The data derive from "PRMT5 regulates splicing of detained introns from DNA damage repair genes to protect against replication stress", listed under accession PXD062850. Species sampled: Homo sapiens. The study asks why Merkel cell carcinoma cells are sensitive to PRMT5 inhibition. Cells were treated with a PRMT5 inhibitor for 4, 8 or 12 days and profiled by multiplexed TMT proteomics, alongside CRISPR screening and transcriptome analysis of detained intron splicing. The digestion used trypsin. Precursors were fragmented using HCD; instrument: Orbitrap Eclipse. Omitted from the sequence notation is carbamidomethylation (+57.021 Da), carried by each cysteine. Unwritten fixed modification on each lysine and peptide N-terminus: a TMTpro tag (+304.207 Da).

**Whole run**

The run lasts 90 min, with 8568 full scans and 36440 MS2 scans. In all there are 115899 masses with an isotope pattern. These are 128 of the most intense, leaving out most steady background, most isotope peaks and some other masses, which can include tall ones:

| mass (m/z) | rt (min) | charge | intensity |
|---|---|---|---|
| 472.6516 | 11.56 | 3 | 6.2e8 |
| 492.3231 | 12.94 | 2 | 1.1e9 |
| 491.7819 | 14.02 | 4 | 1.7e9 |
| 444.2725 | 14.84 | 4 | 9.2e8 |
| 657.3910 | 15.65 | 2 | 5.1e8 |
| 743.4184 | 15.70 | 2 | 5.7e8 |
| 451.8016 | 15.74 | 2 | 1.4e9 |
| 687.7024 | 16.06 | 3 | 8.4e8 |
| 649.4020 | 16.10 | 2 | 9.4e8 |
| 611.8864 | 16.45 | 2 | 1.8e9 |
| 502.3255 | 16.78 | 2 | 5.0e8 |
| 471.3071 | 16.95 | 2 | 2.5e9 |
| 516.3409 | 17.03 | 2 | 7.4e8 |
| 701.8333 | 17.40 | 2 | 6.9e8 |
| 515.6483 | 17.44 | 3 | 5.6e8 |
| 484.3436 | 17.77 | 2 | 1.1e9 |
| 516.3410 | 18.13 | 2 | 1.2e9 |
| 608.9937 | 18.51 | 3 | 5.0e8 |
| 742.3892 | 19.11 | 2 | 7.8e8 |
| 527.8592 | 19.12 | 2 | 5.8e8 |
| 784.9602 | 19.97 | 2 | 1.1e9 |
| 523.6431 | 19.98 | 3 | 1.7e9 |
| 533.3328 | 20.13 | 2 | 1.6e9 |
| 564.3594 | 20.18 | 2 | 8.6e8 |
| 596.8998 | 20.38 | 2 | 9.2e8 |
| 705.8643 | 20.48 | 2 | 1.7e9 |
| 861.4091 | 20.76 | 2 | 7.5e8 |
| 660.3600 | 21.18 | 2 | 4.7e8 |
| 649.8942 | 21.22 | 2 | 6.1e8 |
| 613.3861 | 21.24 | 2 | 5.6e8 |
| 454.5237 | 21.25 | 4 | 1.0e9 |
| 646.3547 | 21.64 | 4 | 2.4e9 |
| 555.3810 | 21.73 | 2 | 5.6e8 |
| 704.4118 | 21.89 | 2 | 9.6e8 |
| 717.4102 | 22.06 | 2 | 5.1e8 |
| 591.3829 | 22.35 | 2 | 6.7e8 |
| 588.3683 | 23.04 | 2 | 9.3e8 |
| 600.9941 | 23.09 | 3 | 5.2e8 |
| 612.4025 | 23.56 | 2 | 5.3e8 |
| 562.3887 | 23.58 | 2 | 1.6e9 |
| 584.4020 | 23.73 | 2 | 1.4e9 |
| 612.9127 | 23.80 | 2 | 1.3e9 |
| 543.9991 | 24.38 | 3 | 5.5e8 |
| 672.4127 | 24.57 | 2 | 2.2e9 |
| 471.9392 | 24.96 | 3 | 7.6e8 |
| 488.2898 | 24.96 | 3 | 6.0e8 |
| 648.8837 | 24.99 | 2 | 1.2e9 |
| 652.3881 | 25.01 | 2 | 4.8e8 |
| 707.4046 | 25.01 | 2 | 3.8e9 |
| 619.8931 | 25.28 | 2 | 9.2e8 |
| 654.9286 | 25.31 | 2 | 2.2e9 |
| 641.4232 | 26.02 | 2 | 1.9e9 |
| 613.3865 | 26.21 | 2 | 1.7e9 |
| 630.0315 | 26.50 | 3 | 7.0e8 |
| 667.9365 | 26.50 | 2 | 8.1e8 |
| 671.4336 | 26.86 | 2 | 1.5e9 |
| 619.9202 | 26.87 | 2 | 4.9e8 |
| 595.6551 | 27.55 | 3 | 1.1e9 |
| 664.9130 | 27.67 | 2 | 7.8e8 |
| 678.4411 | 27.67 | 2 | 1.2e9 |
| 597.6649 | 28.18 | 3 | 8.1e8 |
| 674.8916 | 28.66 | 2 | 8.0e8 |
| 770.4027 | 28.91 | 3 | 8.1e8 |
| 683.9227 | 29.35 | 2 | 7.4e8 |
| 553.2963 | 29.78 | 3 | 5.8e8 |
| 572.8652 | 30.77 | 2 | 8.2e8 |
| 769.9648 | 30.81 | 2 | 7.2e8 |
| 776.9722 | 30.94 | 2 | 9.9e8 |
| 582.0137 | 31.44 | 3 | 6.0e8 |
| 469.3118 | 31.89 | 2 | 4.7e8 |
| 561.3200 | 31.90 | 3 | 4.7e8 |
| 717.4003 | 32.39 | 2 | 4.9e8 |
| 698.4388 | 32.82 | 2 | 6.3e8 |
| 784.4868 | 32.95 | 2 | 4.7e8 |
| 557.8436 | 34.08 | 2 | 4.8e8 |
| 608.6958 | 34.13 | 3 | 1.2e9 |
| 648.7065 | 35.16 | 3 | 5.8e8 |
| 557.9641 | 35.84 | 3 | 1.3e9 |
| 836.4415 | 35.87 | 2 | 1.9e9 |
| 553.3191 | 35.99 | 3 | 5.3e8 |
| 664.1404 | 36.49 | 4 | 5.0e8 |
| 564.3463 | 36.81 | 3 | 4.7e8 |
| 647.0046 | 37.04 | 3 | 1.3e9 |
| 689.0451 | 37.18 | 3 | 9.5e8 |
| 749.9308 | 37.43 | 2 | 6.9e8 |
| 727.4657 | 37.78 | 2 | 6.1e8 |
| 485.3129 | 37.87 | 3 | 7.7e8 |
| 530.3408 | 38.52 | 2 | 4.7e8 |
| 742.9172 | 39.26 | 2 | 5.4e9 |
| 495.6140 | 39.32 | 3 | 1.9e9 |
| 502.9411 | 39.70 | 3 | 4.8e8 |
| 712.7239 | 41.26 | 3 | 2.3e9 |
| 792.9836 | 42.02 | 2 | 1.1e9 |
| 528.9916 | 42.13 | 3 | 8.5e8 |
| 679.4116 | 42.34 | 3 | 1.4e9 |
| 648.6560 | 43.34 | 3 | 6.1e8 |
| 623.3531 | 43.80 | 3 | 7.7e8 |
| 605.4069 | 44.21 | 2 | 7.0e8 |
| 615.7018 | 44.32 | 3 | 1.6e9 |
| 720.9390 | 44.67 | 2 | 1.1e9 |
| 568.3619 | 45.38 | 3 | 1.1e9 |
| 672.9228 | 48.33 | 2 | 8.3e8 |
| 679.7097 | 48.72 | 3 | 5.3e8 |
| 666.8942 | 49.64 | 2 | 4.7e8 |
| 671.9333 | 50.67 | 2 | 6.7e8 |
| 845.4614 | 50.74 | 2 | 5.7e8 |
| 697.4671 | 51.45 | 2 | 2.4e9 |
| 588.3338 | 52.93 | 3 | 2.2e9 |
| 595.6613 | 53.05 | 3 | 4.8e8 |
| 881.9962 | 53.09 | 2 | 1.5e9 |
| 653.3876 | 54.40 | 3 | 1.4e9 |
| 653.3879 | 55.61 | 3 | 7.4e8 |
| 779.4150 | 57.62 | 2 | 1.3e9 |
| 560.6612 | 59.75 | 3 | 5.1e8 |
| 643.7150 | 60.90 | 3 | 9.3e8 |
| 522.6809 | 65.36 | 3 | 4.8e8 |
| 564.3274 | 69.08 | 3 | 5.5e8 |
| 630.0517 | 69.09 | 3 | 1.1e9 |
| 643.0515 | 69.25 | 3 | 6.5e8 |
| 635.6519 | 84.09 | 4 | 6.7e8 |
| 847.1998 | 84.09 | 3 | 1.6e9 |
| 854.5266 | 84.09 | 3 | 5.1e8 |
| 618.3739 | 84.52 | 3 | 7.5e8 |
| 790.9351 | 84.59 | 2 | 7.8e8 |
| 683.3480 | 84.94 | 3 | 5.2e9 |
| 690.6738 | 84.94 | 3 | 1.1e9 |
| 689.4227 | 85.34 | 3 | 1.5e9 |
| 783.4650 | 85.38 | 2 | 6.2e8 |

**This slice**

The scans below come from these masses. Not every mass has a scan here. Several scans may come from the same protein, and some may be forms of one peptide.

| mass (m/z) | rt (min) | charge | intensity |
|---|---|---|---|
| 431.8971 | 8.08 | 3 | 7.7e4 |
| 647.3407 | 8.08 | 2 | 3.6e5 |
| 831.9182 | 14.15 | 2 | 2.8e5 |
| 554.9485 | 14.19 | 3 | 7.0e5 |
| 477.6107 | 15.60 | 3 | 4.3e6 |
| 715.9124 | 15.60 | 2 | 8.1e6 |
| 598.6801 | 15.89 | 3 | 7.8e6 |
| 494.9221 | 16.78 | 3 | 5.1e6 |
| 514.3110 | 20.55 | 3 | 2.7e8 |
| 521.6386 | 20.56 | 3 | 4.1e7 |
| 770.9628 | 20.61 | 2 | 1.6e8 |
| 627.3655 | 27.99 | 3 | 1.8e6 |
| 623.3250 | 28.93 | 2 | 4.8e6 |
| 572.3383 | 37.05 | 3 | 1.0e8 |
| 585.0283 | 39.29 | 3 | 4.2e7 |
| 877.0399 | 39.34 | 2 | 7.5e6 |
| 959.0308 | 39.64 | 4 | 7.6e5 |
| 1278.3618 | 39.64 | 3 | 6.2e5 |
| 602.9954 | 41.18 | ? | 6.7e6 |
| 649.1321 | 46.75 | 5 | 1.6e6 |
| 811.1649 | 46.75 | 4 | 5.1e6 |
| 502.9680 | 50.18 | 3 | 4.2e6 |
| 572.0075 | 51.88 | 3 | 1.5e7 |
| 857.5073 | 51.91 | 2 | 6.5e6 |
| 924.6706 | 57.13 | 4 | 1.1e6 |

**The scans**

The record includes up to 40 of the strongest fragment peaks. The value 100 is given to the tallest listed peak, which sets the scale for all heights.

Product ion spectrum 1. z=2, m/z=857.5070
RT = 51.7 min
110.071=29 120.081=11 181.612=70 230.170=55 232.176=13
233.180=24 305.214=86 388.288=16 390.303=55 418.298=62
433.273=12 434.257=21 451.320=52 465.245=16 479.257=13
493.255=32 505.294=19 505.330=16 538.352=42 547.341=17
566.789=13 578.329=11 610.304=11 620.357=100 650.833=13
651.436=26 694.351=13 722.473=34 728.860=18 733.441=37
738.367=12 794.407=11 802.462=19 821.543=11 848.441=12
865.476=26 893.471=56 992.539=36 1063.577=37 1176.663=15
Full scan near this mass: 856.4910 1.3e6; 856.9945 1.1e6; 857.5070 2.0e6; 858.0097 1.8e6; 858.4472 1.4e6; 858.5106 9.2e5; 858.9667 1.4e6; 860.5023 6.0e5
Best match: ISDLCVALSK - 99%
Protein: Ubiquitin carboxyl-terminal hydrolase 11 (USP11, P51784)
Assigned peaks: b3 620.357, cleaved tag 305.214, b1 418.298, b5 893.471, a1 390.303, y1 451.320, y2 538.352, b4 733.441, b7 1063.577, b6 992.539, y4 722.473, y3 651.436, a5 865.476, b2 505.330, b8 1176.663, y5 821.543

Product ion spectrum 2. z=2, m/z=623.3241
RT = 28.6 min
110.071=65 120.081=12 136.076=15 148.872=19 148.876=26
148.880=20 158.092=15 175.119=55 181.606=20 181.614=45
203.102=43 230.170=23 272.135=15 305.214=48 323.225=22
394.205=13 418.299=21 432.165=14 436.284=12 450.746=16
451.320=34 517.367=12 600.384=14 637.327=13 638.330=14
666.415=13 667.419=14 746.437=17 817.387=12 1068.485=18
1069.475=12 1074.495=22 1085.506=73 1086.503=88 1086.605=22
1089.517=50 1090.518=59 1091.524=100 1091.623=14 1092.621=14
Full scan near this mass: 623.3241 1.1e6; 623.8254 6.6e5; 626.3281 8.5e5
Best match: FLTMCNR - 90%
Protein: FAS-associated factor 1 (FAF1, Q9UNN5)
Assigned peaks: y1 175.119, cleaved tag 305.214, y2-NH3 272.135, y1-NH3 158.092, y3-NH3 432.165, b3 666.415, imm. F 120.081

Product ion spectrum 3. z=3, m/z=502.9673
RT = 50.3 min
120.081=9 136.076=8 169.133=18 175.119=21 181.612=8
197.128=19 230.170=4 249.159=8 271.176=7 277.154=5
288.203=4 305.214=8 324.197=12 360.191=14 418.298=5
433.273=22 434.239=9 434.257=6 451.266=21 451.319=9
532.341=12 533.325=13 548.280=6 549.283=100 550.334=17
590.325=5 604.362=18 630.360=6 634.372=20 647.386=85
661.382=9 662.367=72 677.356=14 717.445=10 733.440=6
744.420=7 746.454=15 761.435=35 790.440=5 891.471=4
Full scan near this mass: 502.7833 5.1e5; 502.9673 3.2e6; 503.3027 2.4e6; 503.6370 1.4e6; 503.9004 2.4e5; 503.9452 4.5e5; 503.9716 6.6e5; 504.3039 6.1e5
Best match: EDIVVPVYLR - 99%
Protein: Ubiquitin carboxyl-terminal hydrolase 11 (USP11, P51784)
Assigned peaks: b2 549.283, y5 647.386, b3 662.367, b4 761.435, y1 175.119, y3 451.266, a3 634.372, int VP 197.128, int VP-CO 169.133, y4 550.334, y6 746.454, int PVY 360.191, y5(2+) 324.197, y3-NH3 434.239, int YL-CO 249.159, imm. Y 136.076, cleaved tag 305.214, y2-NH3 271.176, a4 733.440, y5-NH3 630.360, b1 434.257, int YL 277.154, y2 288.203

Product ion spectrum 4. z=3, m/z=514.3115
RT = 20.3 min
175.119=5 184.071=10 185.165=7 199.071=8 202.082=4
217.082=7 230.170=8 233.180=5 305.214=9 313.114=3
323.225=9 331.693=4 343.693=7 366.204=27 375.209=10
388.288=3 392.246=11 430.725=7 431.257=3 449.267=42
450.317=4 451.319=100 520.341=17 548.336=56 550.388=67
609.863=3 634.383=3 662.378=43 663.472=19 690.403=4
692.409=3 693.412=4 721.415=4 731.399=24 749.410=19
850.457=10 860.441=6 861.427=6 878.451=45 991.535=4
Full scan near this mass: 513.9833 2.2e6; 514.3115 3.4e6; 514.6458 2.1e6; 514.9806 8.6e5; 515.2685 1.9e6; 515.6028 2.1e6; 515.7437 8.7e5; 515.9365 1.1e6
Best match: SGVNSELVK - 99%
Protein: Protein DEK (DEK, P35659)
Assigned peaks: y1 451.319, y2 550.388, b3 548.336, b6 878.451, b4 662.378, b2 449.267, b5-H2O 731.399, y3 663.472, b5 749.410, a3 520.341, b1 392.246, int NS-H2O 184.071, a6 850.457, cleaved tag 305.214, int SE-H2O 199.071, int SE 217.082, b6-H2O 860.441, b6-NH3 861.427, a5 721.415, b7 991.535, int NS 202.082, a4 634.383, b2-H2O 431.257

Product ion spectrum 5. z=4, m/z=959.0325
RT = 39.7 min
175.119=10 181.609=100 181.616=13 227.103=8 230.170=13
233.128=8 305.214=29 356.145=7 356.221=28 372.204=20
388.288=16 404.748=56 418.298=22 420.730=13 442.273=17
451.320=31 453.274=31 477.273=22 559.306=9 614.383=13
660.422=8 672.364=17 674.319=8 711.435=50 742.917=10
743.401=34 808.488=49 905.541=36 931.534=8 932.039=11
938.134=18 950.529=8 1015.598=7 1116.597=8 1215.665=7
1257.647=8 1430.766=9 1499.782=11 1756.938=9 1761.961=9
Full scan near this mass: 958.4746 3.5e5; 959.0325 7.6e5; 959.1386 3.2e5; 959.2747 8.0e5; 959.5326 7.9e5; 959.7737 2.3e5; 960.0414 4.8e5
Best match: HTEAPLYVVDKPVPEESEGPGSPPPYK selected as M+1 - 90%
Protein: Inactive tyrosine-protein kinase 7 (PTK7, Q13308)
Assigned peaks: y4(2+) 404.748, y3 711.435, y4 808.488, y5 905.541, b4 743.401, y5(2+) 453.274, y1 451.320, cleaved tag 305.214, y3(2+) 356.221, b6(2+) 477.273, b4(2+) 372.204, b1 442.273, b3 672.364, b5(2+) 420.730, y2 614.383, b11(2+) 13C 932.039, b11(2+) 931.534, int PE 227.103, b7 1116.597, int PEE 356.145, b8 1215.665

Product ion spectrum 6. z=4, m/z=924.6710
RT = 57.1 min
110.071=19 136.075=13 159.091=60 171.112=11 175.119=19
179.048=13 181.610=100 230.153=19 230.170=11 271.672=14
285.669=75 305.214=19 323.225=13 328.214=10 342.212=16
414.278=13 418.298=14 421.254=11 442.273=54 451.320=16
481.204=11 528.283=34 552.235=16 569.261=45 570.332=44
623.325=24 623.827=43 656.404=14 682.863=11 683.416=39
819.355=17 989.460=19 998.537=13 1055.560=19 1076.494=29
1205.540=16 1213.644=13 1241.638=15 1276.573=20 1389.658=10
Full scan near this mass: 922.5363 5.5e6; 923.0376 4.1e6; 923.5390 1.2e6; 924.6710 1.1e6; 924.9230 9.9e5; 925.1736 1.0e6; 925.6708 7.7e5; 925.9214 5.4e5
Best match: HQLWEGWPTSATDDSMCLAESGLSYPCHR - 99%
Protein: FAS-associated factor 1 (FAF1, Q9UNN5)
Assigned peaks: b2(2+) 285.669, imm. W 159.091, b1 442.273, y4 569.261, b2 570.332, b3 683.416, b6(2+) 528.283, y9 1076.494, y11 1276.573, imm. H 110.071, y1 175.119, y8 989.460, b6 1055.560, cleaved tag 305.214, y6 819.355, b3(2+) 342.212, y10 1205.540, y4-NH3 552.235, b7 1241.638, a7 1213.644, b5 998.537, a1 414.278, imm. Y 136.075, int GL 171.112, y12 1389.658

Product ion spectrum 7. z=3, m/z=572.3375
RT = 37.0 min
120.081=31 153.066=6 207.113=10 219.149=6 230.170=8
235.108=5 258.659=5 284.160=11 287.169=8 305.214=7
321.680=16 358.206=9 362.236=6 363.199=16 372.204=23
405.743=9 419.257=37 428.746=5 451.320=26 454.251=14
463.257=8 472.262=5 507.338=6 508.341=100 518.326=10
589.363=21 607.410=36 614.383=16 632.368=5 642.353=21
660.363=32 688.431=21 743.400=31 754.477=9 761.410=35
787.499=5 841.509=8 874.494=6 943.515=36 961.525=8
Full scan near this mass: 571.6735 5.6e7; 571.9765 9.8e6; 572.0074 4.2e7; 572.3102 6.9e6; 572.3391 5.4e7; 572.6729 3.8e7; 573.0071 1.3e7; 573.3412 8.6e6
Best match: GGPGSTLSFVGK - 99%
Protein: Telomerase RNA component interacting RNase (TRIR, Q9BQ61)
Assigned peaks: y2 508.341, b2 419.257, y3 607.410, b8-H2O 943.515, b6 761.410, b5 660.363, imm. F 120.081, b6-H2O 743.400, y1 451.320, b5-H2O 642.353, int SF-CO 207.113, y4 754.477, y5 841.509, b8 961.525, cleaved tag 305.214, b1 362.236, b7 874.494, a5 632.368, int SF 235.108

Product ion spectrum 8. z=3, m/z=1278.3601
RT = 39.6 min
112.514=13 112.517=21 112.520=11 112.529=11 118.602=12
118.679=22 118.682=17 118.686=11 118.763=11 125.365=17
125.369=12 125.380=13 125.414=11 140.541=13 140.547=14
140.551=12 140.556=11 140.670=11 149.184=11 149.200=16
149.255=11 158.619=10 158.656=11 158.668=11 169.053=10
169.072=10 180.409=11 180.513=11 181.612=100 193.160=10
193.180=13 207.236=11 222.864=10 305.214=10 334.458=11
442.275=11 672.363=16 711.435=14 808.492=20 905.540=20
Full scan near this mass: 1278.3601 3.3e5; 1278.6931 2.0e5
Best match: HTEAPLYVVDKPVPEESEGPGSPPPYK selected as M+1 - 60%
Protein: Inactive tyrosine-protein kinase 7 (PTK7, Q13308), if the peptide is right
Assigned peaks: y5 905.540, y4 808.492, b3 672.363, y3 711.435, b1 442.275, cleaved tag 305.214

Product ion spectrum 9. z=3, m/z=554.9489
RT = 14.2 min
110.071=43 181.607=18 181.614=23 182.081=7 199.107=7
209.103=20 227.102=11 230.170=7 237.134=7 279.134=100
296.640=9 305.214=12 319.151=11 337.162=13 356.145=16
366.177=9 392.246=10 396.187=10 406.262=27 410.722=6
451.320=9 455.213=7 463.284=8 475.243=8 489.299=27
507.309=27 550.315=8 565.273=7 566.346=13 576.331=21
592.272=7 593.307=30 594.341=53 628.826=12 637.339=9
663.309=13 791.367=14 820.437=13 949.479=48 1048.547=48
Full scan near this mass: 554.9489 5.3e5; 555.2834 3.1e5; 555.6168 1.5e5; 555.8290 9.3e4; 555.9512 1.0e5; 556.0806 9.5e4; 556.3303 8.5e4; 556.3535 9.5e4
Best match: TTSPEEVHAQPY - 99%
Protein: Ubiquitin carboxyl-terminal hydrolase 11 (USP11, P51784)
Assigned peaks: y2 279.134, b3 594.341, b7 1048.547, b6 949.479, imm. H 110.071, b8(2+) 593.307, b2 507.309, b1 406.262, b2-H2O 489.299, b3-H2O 576.331, int HA 209.103, int PEE 356.145, int HAQ 337.162, b5 820.437, a3 566.346, int PEEVHA 663.309, b9(2+) 628.826, cleaved tag 305.214, int PE 227.102, int EVH 366.177, int PE-CO 199.107, y1 182.081, int PEEV 455.213, int PEEVH 592.272, int VH 237.134

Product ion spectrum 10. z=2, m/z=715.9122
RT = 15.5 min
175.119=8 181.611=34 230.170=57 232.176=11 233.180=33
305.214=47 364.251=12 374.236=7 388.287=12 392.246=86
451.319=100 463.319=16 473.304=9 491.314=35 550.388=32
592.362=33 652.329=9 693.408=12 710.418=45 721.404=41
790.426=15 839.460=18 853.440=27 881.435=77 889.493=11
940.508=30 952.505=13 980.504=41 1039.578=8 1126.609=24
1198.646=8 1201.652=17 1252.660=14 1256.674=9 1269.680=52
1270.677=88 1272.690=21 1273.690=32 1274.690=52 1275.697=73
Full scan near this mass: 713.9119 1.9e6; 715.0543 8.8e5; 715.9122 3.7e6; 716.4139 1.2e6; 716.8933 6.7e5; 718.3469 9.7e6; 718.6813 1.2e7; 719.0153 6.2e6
Best match: SEMTQVK - 95%
Protein: Sulfite oxidase, mitochondrial (SUOX, P51687)
Assigned peaks: y1 451.319, b1 392.246, b5 881.435, cleaved tag 305.214, b6 980.504, y2 550.388, a5 853.440, a6 952.505, a1 364.251, b3 652.329, y6 1039.578

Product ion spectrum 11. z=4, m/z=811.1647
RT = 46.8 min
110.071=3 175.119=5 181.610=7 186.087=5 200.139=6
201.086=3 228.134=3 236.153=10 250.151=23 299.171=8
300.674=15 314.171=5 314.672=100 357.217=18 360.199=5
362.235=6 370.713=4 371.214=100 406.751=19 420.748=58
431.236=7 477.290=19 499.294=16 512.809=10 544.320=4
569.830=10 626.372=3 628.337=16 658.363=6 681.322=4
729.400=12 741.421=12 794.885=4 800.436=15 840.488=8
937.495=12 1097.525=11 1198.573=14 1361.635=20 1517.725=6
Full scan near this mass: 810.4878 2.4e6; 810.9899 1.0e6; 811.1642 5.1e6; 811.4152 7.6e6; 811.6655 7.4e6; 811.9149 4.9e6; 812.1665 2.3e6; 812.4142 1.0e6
Best match: GHELVLANIAESDAGVYTCHAANLAGQR - 99%
Protein: Inactive tyrosine-protein kinase 7 (PTK7, Q13308)
Assigned peaks: b3(2+) 314.672, b4(2+) 371.214, b5(2+) 420.748, b2(2+) 250.151, y12 1361.635, b6(2+) 477.290, b3 628.337, b2 499.294, y8 800.436, y11 1198.573, y9 937.495, b4 741.421, y7 729.400, y10 1097.525, b7(2+) 512.809, b8(2+) 569.830, b5 840.488, int LAN 299.171, y4 431.236, y6 658.363, int NI-CO 200.139, b1 362.235, y14 1517.725, y3 360.199, int IAE 314.171, int AN 186.087, y1 175.119, y12(2+) 681.322, y15(2+) 794.885, y5 544.320, int NI 228.134, b9(2+) 626.372, imm. H 110.071, int AE 201.086

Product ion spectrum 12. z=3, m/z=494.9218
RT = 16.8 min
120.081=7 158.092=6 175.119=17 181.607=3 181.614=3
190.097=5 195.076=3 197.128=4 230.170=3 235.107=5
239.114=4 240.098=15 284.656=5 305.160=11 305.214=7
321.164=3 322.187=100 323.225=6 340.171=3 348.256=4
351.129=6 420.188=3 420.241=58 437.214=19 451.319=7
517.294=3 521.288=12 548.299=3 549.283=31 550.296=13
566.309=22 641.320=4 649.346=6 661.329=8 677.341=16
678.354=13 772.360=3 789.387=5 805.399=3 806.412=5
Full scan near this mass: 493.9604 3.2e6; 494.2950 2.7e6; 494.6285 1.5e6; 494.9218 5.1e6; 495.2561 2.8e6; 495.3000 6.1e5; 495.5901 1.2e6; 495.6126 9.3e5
Best match: DEQQQLDFR - 99%
Protein: Inactive tyrosine-protein kinase 7 (PTK7, Q13308)
Assigned peaks: y2 322.187, b1 420.241, b2 549.283, y3 437.214, y1 175.119, b3 677.341, y5 678.354, y4 550.296, a2 521.288, y2-NH3 305.160, y5-NH3 661.329, cleaved tag 305.214, imm. F 120.081, a3 649.346, y1-NH3 158.092, y6 806.412, y6-NH3 789.387, b4 805.399, y3-NH3 420.188

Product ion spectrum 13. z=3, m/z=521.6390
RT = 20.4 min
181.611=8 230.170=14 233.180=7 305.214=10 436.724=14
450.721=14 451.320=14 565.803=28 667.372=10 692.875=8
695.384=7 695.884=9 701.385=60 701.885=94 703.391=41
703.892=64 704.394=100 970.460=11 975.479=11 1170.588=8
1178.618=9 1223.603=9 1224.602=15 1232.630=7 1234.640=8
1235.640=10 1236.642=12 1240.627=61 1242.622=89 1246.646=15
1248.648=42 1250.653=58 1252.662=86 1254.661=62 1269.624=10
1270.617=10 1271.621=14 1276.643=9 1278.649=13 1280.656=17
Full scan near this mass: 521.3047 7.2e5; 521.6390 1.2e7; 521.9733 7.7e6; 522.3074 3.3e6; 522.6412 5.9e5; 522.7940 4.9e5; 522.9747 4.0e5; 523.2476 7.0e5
Best match: no confident match

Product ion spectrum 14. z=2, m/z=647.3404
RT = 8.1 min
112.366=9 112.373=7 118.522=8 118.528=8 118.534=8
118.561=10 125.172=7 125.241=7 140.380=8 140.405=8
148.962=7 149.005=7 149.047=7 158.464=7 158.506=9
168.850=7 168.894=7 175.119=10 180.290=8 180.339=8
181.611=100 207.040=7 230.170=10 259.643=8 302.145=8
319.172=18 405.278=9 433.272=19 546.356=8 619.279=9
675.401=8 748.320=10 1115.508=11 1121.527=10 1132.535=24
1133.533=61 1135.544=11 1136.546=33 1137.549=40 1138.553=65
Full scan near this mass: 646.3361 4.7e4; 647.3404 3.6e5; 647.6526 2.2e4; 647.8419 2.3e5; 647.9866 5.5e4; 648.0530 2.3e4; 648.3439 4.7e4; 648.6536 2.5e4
Best match: QIENGESGR - 99%
Protein: Ubiquitin carboxyl-terminal hydrolase 11 (USP11, P51784)
Assigned peaks: b1 433.272, y3 319.172, y7 748.320, y1 175.119, a1 405.278, y6 619.279, b2 546.356, y3-NH3 302.145, b3 675.401

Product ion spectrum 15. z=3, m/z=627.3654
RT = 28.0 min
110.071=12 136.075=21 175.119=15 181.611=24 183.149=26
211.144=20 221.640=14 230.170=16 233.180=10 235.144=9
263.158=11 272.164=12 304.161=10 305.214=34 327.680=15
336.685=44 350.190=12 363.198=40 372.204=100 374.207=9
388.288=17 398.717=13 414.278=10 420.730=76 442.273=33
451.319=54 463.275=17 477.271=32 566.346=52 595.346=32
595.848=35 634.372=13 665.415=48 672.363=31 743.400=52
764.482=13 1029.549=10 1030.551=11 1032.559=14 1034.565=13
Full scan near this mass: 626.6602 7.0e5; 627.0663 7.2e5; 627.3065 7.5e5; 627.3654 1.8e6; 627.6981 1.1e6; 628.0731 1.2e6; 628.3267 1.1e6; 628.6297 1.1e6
Best match: HTEAPLYVVDK - 99%
Protein: Inactive tyrosine-protein kinase 7 (PTK7, Q13308)
Assigned peaks: b4(2+) 372.204, b5(2+) 420.730, y1 451.319, b4 743.400, y2 566.346, y3 665.415, b3(2+) 336.685, b4-H2O(2+) 363.198, cleaved tag 305.214, b1 442.273, b6(2+) 477.271, b3 672.363, int PL-CO 183.149, imm. Y 136.075, int PL 211.144, b3-H2O(2+) 327.680, b1(2+) 221.640, y4 764.482, imm. H 110.071, b2(2+) 272.164, b2-H2O(2+) 263.158, a1 414.278, int PLY 374.207

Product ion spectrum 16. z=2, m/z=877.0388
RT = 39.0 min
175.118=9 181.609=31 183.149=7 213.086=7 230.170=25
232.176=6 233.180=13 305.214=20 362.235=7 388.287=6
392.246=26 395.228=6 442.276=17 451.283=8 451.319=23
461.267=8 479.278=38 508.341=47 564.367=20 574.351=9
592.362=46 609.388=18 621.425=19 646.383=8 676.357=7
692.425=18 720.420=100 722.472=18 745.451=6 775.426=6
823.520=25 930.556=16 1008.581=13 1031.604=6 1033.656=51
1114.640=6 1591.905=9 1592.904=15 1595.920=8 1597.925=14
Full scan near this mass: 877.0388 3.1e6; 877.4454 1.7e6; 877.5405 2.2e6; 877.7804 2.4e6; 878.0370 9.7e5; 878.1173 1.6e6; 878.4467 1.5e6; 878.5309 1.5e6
Best match: SSLQPITTLGK - 99%
Protein: Inactive tyrosine-protein kinase 7 (PTK7, Q13308)
Assigned peaks: b4 720.420, y7 1033.656, y2 508.341, b3 592.362, b2 479.278, b1 392.246, y5 823.520, y1 451.319, cleaved tag 305.214, a3 564.367, y3 621.425, y4 722.472, a4 692.425, b6 930.556, b3-H2O 574.351, a2 451.283, b2-H2O 461.267, b7 1031.604, b8-H2O 1114.640

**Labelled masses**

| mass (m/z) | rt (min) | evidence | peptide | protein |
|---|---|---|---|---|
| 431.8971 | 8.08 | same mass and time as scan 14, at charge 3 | QIENGESGR | USP11 |
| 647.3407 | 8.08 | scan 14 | QIENGESGR | USP11 |
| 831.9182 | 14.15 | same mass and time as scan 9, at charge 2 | TTSPEEVHAQPY | USP11 |
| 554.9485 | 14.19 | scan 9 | TTSPEEVHAQPY | USP11 |
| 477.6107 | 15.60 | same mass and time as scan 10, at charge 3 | SEMTQVK | SUOX |
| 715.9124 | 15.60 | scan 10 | SEMTQVK | SUOX |
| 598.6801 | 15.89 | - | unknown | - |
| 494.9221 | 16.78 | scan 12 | DEQQQLDFR | PTK7 |
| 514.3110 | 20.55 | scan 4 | SGVNSELVK | DEK |
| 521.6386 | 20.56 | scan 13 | unknown | - |
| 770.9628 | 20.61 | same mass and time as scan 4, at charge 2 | SGVNSELVK | DEK |
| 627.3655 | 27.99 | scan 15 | HTEAPLYVVDK | PTK7 |
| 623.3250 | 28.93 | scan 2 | FLTMCNR | FAF1 |
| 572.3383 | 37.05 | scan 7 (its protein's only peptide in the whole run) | GGPGSTLSFVGK | TRIR (rests on one peptide) |
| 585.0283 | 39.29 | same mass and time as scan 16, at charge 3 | SSLQPITTLGK | PTK7 |
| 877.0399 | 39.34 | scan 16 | SSLQPITTLGK | PTK7 |
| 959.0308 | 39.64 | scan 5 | HTEAPLYVVDKPVPEESEGPGSPPPYK selected as M+1 | PTK7 |
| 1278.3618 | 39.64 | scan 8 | HTEAPLYVVDKPVPEESEGPGSPPPYK selected as M+1 (uncertain) | PTK7, if the peptide is right |
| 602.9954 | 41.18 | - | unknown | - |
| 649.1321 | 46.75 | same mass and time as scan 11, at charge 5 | GHELVLANIAESDAGVYTCHAANLAGQR | PTK7 |
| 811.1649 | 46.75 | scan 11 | GHELVLANIAESDAGVYTCHAANLAGQR | PTK7 |
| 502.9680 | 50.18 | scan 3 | EDIVVPVYLR | USP11 |
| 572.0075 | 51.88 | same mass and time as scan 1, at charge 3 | ISDLCVALSK | USP11 |
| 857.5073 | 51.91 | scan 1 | ISDLCVALSK | USP11 |
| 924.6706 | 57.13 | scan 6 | HQLWEGWPTSATDDSMCLAESGLSYPCHR | FAF1 |

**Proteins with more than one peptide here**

- Scans 1, 3, 9 and 14: 4 peptides of Ubiquitin carboxyl-terminal hydrolase 11 (USP11, P51784). These scans cover residues 84-92, 522-531, 586-595 and 731-742 of its 963 residues.
- Scans 2 and 6: 2 peptides of FAS-associated factor 1 (FAF1, Q9UNN5). These scans cover residues 234-262 and 424-430 of its 650 residues.
- Scans 5, 11, 12, 15 and 16: 5 peptides of Inactive tyrosine-protein kinase 7 (PTK7, Q13308). These scans cover residues 373-400, 674-700, 794-804 and 836-844 of its 1070 residues. Scan 8 may belong here too.